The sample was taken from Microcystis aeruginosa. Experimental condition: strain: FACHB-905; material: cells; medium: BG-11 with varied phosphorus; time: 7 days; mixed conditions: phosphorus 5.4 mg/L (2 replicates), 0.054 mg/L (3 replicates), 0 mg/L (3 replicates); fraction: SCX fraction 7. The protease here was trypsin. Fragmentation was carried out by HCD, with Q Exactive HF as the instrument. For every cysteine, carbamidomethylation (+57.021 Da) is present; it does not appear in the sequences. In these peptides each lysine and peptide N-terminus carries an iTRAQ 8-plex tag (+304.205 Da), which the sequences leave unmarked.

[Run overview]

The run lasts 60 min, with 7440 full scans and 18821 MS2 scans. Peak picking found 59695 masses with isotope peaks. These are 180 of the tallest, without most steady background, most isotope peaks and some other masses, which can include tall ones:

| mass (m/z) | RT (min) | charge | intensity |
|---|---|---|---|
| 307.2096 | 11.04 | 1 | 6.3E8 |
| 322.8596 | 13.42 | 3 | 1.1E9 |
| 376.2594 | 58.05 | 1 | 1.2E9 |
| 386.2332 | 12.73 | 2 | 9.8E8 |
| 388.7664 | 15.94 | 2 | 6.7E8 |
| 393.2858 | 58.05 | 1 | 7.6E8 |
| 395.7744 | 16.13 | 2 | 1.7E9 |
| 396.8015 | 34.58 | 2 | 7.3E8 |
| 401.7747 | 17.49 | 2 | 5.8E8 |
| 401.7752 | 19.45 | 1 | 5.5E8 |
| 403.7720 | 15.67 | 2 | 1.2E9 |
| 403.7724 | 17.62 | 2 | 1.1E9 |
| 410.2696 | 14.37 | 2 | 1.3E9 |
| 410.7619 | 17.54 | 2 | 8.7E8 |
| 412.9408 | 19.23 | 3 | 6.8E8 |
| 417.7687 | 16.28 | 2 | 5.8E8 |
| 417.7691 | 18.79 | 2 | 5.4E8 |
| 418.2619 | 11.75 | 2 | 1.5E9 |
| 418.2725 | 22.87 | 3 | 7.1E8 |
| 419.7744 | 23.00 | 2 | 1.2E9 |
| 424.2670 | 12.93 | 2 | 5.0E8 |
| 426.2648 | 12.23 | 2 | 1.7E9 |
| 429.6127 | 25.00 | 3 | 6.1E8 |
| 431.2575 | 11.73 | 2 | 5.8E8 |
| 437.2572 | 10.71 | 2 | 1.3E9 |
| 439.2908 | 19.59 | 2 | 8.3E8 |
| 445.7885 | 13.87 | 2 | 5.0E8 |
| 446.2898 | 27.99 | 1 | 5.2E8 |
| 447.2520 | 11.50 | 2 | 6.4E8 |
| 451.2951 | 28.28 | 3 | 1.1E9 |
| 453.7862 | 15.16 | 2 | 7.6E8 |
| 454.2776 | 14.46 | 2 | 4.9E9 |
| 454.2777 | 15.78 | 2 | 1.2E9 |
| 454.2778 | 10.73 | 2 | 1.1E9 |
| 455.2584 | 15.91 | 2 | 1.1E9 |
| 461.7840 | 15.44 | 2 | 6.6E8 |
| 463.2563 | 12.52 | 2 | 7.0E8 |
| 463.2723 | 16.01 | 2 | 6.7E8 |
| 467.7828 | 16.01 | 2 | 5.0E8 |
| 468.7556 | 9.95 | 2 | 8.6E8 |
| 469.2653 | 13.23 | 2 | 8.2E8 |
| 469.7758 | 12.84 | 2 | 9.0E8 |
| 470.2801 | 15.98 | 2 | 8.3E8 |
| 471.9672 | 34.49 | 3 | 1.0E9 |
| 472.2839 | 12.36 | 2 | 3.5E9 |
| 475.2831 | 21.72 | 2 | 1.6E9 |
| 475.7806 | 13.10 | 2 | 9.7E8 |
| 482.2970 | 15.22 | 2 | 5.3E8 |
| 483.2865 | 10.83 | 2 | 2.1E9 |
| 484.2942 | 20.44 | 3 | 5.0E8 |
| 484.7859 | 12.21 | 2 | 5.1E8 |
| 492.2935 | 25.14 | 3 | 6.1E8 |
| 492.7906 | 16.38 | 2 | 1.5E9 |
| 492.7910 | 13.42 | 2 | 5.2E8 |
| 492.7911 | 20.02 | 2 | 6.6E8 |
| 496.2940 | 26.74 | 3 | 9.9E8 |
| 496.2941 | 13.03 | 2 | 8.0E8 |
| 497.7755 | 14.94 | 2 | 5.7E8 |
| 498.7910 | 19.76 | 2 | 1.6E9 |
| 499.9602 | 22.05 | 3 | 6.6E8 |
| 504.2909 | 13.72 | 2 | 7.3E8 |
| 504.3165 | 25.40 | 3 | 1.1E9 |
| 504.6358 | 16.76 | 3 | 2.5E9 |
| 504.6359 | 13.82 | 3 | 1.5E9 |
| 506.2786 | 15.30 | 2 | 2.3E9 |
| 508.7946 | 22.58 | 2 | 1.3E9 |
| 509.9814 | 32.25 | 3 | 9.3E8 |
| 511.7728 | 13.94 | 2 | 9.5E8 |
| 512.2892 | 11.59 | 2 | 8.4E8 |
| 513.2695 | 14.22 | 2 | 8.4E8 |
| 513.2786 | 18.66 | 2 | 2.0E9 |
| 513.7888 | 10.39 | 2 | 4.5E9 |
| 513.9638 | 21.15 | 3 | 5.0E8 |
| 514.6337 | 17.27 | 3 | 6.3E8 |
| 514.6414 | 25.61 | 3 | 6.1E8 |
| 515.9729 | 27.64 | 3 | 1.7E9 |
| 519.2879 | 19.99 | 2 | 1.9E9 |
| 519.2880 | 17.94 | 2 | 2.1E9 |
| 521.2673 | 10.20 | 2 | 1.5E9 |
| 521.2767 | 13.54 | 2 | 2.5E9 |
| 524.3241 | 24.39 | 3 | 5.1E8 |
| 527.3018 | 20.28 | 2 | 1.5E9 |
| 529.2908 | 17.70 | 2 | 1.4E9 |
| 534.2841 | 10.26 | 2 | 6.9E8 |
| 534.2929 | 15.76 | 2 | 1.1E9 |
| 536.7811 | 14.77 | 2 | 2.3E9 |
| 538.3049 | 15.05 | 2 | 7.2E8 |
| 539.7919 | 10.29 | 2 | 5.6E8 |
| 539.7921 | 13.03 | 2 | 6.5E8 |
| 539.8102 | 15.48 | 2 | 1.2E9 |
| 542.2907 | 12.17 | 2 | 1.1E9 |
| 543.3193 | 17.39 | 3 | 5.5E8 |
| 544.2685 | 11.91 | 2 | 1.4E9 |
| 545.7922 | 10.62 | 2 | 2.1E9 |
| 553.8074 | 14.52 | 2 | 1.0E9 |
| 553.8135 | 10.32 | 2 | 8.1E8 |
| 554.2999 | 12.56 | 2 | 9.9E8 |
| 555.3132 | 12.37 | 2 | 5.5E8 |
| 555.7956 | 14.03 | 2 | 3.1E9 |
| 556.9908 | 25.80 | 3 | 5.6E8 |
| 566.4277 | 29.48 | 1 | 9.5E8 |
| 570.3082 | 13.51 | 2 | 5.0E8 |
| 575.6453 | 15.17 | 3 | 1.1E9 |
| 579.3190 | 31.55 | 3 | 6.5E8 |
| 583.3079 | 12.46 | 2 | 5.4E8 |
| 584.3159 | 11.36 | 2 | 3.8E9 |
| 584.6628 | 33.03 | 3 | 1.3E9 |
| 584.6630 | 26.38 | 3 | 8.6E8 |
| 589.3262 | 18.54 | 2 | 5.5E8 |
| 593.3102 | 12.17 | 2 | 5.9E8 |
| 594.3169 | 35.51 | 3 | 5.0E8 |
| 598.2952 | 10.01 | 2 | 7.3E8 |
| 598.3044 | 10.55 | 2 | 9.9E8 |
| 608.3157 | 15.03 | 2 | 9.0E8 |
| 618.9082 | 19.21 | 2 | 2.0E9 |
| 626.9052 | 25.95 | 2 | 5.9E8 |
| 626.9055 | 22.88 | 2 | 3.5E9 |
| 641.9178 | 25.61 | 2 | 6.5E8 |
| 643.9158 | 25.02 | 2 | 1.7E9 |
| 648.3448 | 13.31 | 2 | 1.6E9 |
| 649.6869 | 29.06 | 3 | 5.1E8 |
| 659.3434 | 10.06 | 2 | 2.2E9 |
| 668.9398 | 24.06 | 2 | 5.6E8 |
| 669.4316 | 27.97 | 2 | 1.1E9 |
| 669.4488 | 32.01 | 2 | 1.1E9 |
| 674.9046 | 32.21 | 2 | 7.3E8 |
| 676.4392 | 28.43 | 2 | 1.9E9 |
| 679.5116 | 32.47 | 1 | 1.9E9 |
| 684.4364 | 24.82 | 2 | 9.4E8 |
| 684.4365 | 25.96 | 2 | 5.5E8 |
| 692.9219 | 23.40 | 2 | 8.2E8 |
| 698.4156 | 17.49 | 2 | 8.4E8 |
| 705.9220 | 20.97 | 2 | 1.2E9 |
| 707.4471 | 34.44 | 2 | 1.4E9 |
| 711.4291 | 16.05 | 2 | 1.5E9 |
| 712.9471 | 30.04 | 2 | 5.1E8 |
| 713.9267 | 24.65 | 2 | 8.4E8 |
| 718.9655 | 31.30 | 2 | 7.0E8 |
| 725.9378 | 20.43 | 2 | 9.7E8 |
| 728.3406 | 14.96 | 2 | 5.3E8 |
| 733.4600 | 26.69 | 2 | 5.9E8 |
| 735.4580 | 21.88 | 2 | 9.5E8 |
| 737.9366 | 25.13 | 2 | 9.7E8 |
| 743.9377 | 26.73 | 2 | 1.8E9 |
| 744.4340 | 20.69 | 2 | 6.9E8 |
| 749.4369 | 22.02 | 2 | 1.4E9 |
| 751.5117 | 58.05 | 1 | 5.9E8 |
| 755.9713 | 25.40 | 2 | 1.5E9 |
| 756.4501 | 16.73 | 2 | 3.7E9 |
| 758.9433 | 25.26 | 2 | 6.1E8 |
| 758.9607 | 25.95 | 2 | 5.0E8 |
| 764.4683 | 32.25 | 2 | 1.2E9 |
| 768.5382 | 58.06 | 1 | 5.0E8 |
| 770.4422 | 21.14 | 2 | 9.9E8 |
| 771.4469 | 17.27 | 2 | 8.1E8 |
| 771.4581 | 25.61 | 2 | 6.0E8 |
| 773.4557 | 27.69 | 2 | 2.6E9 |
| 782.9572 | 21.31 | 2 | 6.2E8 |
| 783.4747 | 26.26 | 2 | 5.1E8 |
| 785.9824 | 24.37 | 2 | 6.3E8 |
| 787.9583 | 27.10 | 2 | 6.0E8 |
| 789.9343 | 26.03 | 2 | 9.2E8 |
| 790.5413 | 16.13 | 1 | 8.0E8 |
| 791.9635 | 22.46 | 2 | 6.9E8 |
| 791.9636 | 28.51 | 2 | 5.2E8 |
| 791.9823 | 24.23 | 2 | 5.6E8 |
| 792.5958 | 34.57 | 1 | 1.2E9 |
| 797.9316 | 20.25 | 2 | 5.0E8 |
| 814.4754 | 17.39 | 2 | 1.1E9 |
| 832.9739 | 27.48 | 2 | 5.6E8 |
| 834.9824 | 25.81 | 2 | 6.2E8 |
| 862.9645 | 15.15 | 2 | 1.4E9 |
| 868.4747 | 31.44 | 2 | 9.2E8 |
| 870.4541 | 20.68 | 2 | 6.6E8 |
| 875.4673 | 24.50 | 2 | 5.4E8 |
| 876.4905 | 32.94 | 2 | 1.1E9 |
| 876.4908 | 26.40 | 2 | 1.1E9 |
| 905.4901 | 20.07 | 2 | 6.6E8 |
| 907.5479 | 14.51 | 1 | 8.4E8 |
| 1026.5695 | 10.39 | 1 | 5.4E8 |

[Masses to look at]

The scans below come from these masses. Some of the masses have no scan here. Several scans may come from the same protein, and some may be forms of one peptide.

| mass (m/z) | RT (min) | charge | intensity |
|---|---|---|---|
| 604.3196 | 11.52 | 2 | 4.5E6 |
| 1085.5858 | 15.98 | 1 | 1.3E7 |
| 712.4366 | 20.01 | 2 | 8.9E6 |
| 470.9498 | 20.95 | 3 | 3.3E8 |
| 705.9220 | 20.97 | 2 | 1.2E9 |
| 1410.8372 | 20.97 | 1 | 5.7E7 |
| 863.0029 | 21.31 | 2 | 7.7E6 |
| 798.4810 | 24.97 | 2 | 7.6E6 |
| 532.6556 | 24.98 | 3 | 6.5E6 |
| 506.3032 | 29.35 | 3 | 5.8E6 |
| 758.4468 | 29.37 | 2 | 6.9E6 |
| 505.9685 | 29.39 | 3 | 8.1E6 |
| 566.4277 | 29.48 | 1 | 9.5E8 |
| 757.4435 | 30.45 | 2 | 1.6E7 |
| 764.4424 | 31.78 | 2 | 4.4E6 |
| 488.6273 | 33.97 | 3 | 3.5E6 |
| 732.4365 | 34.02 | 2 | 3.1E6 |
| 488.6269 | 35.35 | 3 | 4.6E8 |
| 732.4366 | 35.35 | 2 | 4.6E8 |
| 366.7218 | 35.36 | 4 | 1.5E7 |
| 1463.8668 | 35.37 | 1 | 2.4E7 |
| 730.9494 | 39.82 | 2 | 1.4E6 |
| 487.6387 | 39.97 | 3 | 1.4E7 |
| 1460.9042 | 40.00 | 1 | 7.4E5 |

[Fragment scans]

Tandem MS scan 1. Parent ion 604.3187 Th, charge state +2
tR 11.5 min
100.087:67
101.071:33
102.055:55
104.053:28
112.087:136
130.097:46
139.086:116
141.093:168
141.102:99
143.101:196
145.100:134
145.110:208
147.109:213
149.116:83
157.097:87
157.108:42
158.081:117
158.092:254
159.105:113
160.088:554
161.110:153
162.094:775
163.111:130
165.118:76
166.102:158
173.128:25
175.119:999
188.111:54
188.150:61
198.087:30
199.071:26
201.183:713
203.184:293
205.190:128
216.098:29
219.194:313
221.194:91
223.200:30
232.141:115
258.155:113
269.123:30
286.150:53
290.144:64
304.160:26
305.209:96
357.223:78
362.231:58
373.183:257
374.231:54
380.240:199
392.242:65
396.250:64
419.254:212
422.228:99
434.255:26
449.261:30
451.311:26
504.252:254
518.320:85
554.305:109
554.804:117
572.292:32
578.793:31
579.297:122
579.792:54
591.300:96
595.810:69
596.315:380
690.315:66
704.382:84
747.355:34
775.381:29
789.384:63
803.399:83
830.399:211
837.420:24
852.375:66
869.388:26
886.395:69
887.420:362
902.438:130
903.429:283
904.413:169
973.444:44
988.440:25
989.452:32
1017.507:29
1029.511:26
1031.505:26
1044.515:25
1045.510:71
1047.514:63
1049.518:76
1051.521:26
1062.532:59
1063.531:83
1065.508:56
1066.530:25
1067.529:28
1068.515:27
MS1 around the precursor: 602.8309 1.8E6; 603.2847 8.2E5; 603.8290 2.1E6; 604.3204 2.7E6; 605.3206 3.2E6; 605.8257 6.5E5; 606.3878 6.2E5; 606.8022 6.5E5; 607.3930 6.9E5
Best hit: NVADNSGAR
Match confidence: strong
Close rivals: none found
Peak labels:
y1	175.12
y5	504.25
y7	690.32
y8	789.38
b1	419.25
b2	518.32
b4	704.38
y1-H2O	157.11
y1-NH3	158.09
y3-NH3	286.15
y4-NH3	373.18
precursor-NH3++	595.81
Imm-R-NH3	112.09

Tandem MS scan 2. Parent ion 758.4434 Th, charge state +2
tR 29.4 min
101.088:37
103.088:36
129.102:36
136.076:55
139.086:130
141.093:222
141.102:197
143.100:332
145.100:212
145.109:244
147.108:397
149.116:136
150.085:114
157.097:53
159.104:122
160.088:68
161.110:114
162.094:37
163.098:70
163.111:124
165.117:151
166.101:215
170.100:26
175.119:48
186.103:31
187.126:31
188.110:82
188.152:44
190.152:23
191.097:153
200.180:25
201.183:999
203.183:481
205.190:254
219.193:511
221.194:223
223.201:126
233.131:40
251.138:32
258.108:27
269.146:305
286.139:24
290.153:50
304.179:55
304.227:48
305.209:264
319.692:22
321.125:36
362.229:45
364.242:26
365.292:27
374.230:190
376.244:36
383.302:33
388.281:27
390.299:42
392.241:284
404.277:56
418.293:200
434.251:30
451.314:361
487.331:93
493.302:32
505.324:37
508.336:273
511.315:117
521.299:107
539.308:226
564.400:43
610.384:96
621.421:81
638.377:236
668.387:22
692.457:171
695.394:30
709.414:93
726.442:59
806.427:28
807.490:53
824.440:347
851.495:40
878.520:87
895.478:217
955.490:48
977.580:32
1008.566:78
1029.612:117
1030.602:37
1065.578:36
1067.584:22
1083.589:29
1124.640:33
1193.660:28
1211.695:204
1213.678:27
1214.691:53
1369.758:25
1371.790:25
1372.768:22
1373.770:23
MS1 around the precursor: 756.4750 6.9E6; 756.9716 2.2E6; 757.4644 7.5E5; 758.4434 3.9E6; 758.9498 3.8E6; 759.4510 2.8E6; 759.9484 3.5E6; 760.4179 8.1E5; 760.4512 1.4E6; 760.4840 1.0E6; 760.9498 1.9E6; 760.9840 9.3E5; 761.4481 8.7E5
Best hit: SFVADAIGK
Match confidence: strong
Close rivals: none found
Peak labels:
y1	451.31
y2	508.34
y3	621.42
y4	692.46
y5	807.49
y6	878.52
y7	977.58
y8	1124.64
b1	392.24
b2	539.31
b3	638.38
b4	709.41
b5	824.44
b6	895.48
b7	1008.57
b8	1065.58
b2-H2O	521.30
b5-H2O	806.43
a1	364.24
a2	511.32
a3	610.38
internal ADA	258.11
internal VAD	286.14
cleaved tag	305.21

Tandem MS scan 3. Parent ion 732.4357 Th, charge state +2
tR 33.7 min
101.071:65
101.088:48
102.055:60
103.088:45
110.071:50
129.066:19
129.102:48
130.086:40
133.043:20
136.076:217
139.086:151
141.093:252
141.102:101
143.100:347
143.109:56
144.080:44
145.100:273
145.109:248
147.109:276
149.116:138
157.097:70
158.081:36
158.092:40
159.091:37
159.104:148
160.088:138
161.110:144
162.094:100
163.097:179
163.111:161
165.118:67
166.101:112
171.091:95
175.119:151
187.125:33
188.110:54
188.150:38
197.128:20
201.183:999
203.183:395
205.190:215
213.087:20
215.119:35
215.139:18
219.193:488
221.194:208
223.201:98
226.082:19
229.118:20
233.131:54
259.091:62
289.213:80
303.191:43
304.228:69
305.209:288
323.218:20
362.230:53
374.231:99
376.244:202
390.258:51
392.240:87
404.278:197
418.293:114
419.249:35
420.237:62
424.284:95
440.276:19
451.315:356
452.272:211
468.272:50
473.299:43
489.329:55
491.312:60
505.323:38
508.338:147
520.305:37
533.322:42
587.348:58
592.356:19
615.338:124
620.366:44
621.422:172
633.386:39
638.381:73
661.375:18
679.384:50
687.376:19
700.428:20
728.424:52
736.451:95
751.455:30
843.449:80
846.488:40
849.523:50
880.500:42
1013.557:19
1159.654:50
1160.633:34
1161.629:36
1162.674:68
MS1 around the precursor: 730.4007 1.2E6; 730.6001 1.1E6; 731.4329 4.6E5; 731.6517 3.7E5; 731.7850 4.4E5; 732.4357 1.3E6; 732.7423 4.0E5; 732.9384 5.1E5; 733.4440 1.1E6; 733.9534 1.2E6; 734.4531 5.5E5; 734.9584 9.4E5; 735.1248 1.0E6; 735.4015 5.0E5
Best hit: FYLDLGK
Match confidence: very strong
Close rivals: none found
Peak labels:
y1	451.32
y2	508.34
y3	621.42
y4	736.45
y5	849.52
b1	452.27
b2	615.34
b3	728.42
b4	843.45
b6	1013.56
y2-NH3	491.31
a1	424.28
a2	587.35
a3	700.43
Imm-Y	136.08
cleaved tag	305.21

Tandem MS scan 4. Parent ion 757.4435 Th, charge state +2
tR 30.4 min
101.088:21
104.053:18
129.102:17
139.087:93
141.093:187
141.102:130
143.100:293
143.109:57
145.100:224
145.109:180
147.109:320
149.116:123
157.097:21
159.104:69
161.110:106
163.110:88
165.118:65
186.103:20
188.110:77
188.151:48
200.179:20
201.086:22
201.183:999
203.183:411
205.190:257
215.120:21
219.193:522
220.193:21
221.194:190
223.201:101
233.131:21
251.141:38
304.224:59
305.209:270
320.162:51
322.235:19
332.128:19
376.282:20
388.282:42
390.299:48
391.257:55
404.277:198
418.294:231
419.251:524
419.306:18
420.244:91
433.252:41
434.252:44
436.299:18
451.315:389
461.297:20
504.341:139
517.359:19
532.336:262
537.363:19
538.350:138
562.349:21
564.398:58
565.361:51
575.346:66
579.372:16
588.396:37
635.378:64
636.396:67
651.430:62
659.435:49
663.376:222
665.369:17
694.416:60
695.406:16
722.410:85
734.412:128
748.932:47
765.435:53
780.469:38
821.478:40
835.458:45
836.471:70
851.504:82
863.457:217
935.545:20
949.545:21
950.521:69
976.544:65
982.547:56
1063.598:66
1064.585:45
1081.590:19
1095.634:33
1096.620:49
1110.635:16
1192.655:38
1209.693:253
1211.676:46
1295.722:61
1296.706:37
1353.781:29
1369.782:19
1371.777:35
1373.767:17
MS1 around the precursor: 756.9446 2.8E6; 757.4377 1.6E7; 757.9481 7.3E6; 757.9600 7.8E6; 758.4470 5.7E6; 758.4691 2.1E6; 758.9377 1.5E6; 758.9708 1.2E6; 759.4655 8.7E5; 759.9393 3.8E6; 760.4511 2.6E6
Best hit: NLMAELSK
Match confidence: very strong
Close rivals: none found
Peak labels:
y1	451.32
y2	538.35
y3	651.43
y4	780.47
y5	851.50
y6	982.55
y7	1095.63
b1	419.25
b2	532.34
b3	663.38
b4	734.41
b5	863.46
b6	976.54
a1	391.26
a2	504.34
a3	635.38
a5	835.46
precursor-NH3++	748.93
internal MAE	332.13
Imm-M	104.05
cleaved tag	305.21

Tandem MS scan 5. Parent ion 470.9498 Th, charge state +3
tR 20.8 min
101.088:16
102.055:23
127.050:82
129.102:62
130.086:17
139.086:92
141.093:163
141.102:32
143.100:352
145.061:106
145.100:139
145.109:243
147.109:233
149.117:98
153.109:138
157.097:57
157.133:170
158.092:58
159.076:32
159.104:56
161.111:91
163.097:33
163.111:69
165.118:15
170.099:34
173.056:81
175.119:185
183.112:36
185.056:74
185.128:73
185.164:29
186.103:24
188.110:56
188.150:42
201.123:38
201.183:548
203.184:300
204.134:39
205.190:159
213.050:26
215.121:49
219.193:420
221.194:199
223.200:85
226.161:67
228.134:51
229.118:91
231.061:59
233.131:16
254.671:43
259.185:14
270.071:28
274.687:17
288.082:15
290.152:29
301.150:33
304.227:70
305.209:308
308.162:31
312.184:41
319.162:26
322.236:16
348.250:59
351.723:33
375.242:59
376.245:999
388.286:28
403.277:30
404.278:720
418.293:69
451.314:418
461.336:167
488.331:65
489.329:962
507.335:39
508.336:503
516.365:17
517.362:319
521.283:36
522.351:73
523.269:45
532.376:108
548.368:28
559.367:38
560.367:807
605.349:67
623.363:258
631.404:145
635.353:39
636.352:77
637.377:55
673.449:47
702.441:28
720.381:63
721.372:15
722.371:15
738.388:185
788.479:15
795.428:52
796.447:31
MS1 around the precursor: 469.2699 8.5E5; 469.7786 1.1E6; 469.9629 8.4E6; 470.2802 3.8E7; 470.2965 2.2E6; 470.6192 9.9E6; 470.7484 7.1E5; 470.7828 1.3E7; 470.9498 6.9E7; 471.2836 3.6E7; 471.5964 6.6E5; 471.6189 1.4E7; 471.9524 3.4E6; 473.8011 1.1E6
Best hit: VLVGDN[Deamidated]GK
Match confidence: very strong
Close rivals: none found
Peak labels:
y1	451.31
y1++	226.16
y2	508.34
y2++	254.67
y3	623.36
y3++	312.18
y4	738.39
b1	404.28
b2	517.36
b4	673.45
b5	788.48
y3-H2O	605.35
y4-H2O	720.38
internal GDN[Deamidated]	288.08
cleaved tag	305.21

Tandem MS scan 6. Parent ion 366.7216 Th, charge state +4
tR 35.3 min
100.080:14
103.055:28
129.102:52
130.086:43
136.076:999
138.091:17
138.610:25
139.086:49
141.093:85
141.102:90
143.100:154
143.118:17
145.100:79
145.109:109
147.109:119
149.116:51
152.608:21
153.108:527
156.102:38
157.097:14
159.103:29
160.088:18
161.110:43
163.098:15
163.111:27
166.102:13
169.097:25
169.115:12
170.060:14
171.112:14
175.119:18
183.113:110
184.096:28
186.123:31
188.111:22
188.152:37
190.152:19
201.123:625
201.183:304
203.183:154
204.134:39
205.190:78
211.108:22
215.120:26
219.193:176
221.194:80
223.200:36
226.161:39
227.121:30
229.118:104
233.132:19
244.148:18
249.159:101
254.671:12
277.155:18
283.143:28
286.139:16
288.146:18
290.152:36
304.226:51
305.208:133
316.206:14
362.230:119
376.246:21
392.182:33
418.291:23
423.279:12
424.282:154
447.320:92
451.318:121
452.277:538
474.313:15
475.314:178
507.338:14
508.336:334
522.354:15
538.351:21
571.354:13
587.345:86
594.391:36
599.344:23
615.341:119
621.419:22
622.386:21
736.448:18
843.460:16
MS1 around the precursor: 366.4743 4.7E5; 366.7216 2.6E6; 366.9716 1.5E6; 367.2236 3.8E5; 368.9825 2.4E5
Same neutral mass as scan 3, in a different charge state, but 2 min later. Recurring here: scan 3's b1, b2, b4, y1, y2, y3 and y4.
Best hit: FYLDLGK
Match confidence: very strong
Close rivals: none found
Peak labels:
y1	451.32
y1++	226.16
y2	508.34
y2++	254.67
y3	621.42
y4	736.45
b1	452.28
b2	615.34
b4	843.46
a1	424.28
a2	587.35
internal DLG	286.14
Imm-Y	136.08
cleaved tag	305.21

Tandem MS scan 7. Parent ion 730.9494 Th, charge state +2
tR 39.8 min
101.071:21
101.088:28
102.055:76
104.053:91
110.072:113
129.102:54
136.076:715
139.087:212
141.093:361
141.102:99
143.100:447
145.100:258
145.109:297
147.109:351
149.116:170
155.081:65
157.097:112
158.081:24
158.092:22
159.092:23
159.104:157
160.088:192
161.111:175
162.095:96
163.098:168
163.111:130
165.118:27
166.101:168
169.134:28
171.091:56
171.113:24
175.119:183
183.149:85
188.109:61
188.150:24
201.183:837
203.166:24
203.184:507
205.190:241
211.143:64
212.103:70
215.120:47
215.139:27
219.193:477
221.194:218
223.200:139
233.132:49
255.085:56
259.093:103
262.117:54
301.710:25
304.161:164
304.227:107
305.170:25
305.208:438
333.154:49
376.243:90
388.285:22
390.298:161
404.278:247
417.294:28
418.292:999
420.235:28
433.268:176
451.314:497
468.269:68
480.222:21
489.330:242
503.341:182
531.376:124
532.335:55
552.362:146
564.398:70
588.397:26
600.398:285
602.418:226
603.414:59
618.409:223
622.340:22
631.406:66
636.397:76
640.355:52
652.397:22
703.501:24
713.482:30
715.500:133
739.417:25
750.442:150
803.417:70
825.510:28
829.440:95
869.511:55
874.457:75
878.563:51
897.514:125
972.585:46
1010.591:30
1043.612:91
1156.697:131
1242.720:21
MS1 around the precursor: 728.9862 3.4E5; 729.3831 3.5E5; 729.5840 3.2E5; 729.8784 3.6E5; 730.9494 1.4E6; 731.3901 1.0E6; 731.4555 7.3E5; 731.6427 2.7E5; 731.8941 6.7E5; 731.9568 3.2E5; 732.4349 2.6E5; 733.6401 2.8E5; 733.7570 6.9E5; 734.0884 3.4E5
Best hit: IAFNFLK
Match confidence: strong
Close rivals: none found
Peak labels:
y1	451.31
y2	564.40
y4	825.51
y5	972.59
y6	1043.61
b1	418.29
b2	489.33
b3	636.40
b4	750.44
b5	897.51
b6	1010.59
a1	390.30
a5	869.51
cleaved tag	305.21

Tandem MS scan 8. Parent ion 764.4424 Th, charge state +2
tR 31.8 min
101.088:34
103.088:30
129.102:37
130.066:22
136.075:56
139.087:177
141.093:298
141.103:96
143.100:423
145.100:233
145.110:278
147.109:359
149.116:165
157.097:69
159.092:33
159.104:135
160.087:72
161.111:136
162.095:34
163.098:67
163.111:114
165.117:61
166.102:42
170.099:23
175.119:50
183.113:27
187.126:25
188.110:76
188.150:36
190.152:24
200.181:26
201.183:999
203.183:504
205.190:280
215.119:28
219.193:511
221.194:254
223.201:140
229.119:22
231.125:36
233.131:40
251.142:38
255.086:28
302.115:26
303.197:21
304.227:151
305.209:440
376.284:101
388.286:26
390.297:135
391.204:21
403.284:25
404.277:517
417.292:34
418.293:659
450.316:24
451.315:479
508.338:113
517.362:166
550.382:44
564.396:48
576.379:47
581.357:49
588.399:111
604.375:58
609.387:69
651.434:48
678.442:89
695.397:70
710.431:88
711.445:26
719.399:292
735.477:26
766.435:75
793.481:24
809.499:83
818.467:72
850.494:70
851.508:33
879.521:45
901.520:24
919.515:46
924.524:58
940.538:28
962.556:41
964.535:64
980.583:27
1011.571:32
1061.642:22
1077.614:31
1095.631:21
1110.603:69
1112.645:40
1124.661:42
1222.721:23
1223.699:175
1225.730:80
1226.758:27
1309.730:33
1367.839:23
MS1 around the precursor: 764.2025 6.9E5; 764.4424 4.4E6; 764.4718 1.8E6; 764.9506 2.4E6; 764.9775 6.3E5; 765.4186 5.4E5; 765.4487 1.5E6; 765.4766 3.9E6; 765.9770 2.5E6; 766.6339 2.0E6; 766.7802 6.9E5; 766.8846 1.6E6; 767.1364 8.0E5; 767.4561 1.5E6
Best hit: LWDVTTGK
Match confidence: strong
Close rivals: none found
Peak labels:
y1	451.32
y2	508.34
y3	609.39
y4	710.43
y5	809.50
y6	924.52
y7	1110.60
b1	418.29
b2	604.38
b3	719.40
b4	818.47
b5	919.52
a1	390.30
a2	576.38
Imm-W	159.09
cleaved tag	305.21

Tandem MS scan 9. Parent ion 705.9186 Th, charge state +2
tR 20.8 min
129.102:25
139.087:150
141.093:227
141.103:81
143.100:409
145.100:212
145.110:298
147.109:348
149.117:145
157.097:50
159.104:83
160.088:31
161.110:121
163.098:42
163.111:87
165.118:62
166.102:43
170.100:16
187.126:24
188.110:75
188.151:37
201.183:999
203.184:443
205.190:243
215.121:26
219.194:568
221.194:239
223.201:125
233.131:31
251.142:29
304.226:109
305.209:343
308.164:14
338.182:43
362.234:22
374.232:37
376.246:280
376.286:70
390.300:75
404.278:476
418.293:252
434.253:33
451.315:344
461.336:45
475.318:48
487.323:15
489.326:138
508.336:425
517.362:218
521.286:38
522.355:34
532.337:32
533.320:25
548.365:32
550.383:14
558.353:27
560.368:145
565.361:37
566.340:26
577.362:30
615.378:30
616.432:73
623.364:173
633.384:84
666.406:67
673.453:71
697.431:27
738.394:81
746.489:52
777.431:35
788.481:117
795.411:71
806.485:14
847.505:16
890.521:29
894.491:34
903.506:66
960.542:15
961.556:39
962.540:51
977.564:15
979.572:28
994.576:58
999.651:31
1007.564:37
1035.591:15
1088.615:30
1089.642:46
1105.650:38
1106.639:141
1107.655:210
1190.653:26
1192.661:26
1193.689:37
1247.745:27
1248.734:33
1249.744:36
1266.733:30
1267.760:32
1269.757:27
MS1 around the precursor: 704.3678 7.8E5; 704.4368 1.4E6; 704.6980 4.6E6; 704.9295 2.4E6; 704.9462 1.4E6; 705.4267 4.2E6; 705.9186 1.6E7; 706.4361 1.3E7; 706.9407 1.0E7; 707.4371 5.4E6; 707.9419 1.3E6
The same neutral mass as scan 5, in a different charge state and at about the same time. Shared peaks include that scan's b1, b2, b4, b5, y1, y2, y3 and y4.
Best hit: VLVGDN[Deamidated]GK
Match confidence: very strong
Close rivals: none found
Peak labels:
y1	451.32
y2	508.34
y3	623.36
y4	738.39
y5	795.41
y6	894.49
y7	1007.56
b1	404.28
b2	517.36
b3	616.43
b4	673.45
b5	788.48
b6	903.51
a1	376.29

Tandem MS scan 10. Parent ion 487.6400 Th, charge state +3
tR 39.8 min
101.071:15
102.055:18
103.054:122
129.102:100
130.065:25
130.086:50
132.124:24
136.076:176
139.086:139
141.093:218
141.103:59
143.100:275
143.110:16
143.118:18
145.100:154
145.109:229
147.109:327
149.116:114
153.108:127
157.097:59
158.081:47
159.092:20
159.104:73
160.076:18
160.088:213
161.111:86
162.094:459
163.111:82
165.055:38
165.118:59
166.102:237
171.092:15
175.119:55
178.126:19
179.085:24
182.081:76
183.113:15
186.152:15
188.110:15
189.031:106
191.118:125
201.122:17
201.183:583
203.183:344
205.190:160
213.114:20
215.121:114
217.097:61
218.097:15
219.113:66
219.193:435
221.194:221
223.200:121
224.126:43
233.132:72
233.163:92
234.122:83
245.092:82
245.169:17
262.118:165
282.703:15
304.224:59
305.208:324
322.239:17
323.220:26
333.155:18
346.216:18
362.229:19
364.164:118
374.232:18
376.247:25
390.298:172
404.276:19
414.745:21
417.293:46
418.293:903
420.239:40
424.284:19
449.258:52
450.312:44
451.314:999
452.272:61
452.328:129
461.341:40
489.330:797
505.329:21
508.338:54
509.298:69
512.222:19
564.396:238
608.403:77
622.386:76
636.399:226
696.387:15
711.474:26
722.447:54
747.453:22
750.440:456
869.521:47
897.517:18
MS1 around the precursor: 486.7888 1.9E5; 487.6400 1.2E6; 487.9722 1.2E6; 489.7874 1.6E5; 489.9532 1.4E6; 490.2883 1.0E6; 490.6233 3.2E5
Same neutral mass as scan 7, in a different charge state and at about the same time. The peaks in common include that scan's b1, b2, b3, b4, b5, y1 and y2.
Best hit: IAFNFLK
Match confidence: very strong
Close rivals: none found
Peak labels:
y1	451.31
y2	564.40
y2++	282.70
y3	711.47
b1	418.29
b2	489.33
b3	636.40
b4	750.44
b5	897.52
a1	390.30
a2	461.34
a3	608.40
a4	722.45
internal AFN	333.16
cleaved tag	305.21

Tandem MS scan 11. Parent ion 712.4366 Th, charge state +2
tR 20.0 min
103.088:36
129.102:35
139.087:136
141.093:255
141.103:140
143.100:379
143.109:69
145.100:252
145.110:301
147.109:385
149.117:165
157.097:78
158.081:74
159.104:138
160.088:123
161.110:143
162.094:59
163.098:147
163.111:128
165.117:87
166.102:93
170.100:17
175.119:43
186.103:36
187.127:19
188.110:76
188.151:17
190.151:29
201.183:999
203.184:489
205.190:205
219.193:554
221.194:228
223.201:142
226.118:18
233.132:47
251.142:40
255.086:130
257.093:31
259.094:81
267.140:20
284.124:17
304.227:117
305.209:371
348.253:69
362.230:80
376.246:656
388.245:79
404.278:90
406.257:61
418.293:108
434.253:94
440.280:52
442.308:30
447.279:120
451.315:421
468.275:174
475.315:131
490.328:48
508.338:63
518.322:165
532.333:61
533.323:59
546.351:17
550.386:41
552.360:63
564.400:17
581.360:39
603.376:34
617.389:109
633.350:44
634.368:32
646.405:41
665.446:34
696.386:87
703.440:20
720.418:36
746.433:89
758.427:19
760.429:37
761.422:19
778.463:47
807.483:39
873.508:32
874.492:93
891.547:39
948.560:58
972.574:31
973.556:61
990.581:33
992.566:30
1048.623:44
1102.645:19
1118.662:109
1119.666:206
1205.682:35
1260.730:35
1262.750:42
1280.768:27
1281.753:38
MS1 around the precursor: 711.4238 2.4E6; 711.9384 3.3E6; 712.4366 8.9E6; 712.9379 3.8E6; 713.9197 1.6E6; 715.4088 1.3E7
Best hit: AAAVEQVK
Match confidence: very strong
Close rivals: none found
Peak labels:
y1	451.32
y2	550.39
y4	807.48
y7	1048.62
b1	376.25
b3	518.32
b4	617.39
b5	746.43
b6	874.49
b7	973.56
a1	348.25
a3	490.33
cleaved tag	305.21

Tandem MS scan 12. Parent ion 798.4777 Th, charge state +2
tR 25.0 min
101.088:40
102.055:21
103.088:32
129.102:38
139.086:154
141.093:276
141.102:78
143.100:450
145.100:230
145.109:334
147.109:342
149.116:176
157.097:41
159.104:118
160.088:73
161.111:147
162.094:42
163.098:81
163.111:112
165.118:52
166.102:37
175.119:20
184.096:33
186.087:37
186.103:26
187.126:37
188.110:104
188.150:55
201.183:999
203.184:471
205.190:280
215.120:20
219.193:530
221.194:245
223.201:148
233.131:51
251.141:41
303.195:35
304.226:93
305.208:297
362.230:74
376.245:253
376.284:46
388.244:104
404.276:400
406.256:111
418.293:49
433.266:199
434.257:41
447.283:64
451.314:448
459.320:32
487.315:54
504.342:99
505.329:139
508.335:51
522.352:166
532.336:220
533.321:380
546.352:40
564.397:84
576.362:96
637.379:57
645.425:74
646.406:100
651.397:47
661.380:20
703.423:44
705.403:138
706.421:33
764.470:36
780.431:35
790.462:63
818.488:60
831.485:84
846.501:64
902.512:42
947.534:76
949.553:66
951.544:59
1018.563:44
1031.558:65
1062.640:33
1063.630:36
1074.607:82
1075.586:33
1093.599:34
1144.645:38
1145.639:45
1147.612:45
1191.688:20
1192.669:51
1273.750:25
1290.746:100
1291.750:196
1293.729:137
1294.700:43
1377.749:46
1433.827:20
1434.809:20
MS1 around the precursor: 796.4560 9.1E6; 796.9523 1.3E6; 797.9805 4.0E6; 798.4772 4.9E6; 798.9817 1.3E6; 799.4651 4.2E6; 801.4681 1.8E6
Best hit: VEIGQAELK isolated at M+1
Match confidence: very strong
Close rivals: none found
Peak labels:
y1	451.31
y2	564.40
y4	764.47
y6	949.55
y7	1062.64
y8	1191.69
b1	404.28
b2	533.32
b3	646.41
b4	703.42
b5	831.49
b6	902.51
b7	1031.56
b8	1144.65
a1	376.28
a2	505.33
Imm-E	102.06
cleaved tag	305.21
b8 isotope	1145.64

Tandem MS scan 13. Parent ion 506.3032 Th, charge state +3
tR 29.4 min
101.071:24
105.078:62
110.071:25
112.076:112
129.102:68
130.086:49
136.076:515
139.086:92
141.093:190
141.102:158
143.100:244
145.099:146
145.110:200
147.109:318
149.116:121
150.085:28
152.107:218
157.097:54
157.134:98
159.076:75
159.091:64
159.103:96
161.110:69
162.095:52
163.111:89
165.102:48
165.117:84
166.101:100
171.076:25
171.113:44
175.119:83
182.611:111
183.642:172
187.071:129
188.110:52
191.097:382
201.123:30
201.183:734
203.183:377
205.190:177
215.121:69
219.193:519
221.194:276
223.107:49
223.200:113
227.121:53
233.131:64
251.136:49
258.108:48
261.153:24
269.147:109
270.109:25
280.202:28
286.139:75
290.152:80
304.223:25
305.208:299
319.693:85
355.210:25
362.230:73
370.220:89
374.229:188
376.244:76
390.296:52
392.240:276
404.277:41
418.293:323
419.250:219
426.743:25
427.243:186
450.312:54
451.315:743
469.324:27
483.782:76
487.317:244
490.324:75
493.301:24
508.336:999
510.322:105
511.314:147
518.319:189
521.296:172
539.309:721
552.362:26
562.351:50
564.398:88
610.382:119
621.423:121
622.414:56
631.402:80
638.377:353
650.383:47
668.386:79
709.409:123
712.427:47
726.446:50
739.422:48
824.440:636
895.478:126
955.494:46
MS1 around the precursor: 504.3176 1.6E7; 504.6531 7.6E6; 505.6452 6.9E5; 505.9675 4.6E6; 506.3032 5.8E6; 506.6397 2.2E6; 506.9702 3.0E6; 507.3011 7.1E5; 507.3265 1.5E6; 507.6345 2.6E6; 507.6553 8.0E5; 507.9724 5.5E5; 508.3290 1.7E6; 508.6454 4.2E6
Best hit: SFVADAIGK isolated at M+1
Match confidence: very strong
Close rivals: none found
Peak labels:
y1	451.32
y2	508.34
y3	621.42
b1	392.24
b2	539.31
b3	638.38
b4	709.41
b5	824.44
b6	895.48
y2-H2O	490.32
b2-H2O	521.30
a2	511.31
a3	610.38
internal ADA	258.11
internal VAD	286.14
cleaved tag	305.21

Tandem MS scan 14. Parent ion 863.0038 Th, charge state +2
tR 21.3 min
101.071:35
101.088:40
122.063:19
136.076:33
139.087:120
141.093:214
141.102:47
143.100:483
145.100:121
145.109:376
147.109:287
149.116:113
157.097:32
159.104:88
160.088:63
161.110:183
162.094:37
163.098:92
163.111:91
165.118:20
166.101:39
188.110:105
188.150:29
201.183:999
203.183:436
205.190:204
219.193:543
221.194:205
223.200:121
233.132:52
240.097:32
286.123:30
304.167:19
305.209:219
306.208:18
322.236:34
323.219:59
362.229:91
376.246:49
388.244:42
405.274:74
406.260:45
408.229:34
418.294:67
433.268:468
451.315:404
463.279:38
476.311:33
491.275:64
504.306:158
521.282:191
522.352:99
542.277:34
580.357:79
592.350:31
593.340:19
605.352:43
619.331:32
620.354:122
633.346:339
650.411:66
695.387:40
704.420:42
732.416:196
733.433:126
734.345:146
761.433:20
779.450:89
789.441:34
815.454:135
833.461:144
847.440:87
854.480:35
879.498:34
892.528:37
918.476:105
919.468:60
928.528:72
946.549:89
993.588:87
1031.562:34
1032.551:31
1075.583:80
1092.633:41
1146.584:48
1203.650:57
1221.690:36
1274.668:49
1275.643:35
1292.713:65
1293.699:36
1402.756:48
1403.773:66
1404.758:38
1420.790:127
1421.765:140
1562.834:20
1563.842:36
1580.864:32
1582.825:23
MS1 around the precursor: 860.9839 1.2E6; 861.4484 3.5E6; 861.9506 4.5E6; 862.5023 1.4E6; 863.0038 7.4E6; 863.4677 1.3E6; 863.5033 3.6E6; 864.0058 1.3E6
Best hit: QATDIIEQAK
Match confidence: moderate
Close rivals: none found
Peak labels:
y1	451.32
y2	522.35
y3	650.41
y4	779.45
y5	892.53
y8	1221.69
y9	1292.71
b1	433.27
b2	504.31
b3	605.35
b5	833.46
b6	946.55
b7	1075.58
b8	1203.65
b9	1274.67
y4-H2O	761.43
b5-H2O	815.45
b6-H2O	928.53
a1	405.27
a2	476.31
precursor-NH3++	854.48
Imm-Q	101.07
cleaved tag	305.21

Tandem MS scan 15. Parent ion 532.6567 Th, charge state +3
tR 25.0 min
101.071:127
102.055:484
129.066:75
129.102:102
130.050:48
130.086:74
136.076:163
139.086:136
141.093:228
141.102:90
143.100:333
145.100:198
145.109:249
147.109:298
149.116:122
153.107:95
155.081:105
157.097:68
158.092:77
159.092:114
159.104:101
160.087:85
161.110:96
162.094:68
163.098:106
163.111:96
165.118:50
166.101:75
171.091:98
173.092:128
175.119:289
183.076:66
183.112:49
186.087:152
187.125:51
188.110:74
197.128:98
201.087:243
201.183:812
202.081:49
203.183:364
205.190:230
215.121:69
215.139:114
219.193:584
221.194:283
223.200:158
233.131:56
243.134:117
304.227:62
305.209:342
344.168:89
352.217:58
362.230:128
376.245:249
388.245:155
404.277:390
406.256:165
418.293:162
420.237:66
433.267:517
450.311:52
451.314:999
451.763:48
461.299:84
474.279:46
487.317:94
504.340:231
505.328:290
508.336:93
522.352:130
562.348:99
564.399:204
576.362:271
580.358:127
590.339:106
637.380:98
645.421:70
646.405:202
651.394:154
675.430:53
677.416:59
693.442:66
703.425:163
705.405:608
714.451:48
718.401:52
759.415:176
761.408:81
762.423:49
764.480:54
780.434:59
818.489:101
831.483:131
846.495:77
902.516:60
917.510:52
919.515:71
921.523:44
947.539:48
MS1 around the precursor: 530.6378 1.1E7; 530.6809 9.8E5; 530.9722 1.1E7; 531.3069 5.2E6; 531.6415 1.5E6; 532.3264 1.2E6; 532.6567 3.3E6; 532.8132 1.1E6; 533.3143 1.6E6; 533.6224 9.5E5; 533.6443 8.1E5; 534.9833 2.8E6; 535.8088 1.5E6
Best hit: VEIGQAELK isolated at M+1
Match confidence: very strong
Close rivals: none found
Peak labels:
y1	451.31
y2	564.40
y3	693.44
y4	764.48
b1	404.28
b3	646.41
b4	703.43
b5	831.48
b6	902.52
y3-H2O	675.43
a2	505.33
Imm-Q	101.07
Imm-E	102.06
cleaved tag	305.21

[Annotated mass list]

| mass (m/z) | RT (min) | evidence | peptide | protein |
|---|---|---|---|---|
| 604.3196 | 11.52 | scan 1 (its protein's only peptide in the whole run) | NVADNSGAR | rplN (rests on one peptide) |
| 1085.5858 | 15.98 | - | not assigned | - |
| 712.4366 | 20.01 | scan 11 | AAAVEQVK | ftsY |
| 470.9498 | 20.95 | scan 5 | VLVGDN[Deamidated]GK | Tritium exchange subunit (B0JTM3) |
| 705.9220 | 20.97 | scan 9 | VLVGDN[Deamidated]GK | Tritium exchange subunit (B0JTM3) |
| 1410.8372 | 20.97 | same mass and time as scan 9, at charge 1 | VLVGDN[Deamidated]GK | Tritium exchange subunit (B0JTM3) |
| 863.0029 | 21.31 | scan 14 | QATDIIEQAK (uncertain) | - |
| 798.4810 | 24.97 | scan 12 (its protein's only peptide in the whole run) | VEIGQAELK isolated at M+1 | Replication protein RepU (B0JUN3) (rests on one peptide) |
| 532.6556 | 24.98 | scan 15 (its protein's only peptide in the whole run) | VEIGQAELK isolated at M+1 | Replication protein RepU (B0JUN3) (rests on one peptide) |
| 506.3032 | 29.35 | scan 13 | SFVADAIGK isolated at M+1 | GTP-binding protein (B0JP69) |
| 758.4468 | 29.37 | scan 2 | SFVADAIGK | GTP-binding protein (B0JP69) |
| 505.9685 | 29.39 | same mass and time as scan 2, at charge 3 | SFVADAIGK | GTP-binding protein (B0JP69) |
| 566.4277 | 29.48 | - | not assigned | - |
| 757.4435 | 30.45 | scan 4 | NLMAELSK | ftsY |
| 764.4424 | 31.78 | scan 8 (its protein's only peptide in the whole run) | LWDVTTGK | WD-repeat protein (B0JK47) (rests on one peptide) |
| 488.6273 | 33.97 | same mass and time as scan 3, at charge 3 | FYLDLGK | Tritium exchange subunit (B0JTM3) |
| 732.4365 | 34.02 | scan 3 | FYLDLGK | Tritium exchange subunit (B0JTM3) |
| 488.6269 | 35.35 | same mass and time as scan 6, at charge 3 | FYLDLGK | Tritium exchange subunit (B0JTM3) |
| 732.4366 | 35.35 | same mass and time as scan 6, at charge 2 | FYLDLGK | Tritium exchange subunit (B0JTM3) |
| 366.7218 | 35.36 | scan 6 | FYLDLGK | Tritium exchange subunit (B0JTM3) |
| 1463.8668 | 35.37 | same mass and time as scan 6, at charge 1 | FYLDLGK | Tritium exchange subunit (B0JTM3) |
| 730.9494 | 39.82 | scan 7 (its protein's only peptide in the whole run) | IAFNFLK | Putative restriction endonuclease domain-containing protein (B0JQJ8) (rests on one peptide) |
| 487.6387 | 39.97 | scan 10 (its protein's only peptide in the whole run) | IAFNFLK | Putative restriction endonuclease domain-containing protein (B0JQJ8) (rests on one peptide) |
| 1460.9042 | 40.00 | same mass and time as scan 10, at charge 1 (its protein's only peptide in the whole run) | IAFNFLK | Putative restriction endonuclease domain-containing protein (B0JQJ8) (rests on one peptide) |

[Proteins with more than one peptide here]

- Scans 3, 5, 6 and 9: 2 peptides of Tritium exchange subunit (MAE_45040, B0JTM3). These scans cover residues 81-88 and 223-229 of its 384 residues.
- Scans 4 and 11: 2 peptides of Signal recognition particle receptor FtsY (ftsY, B0JNC6). These scans cover residues 288-295 and 347-354 of its 451 residues.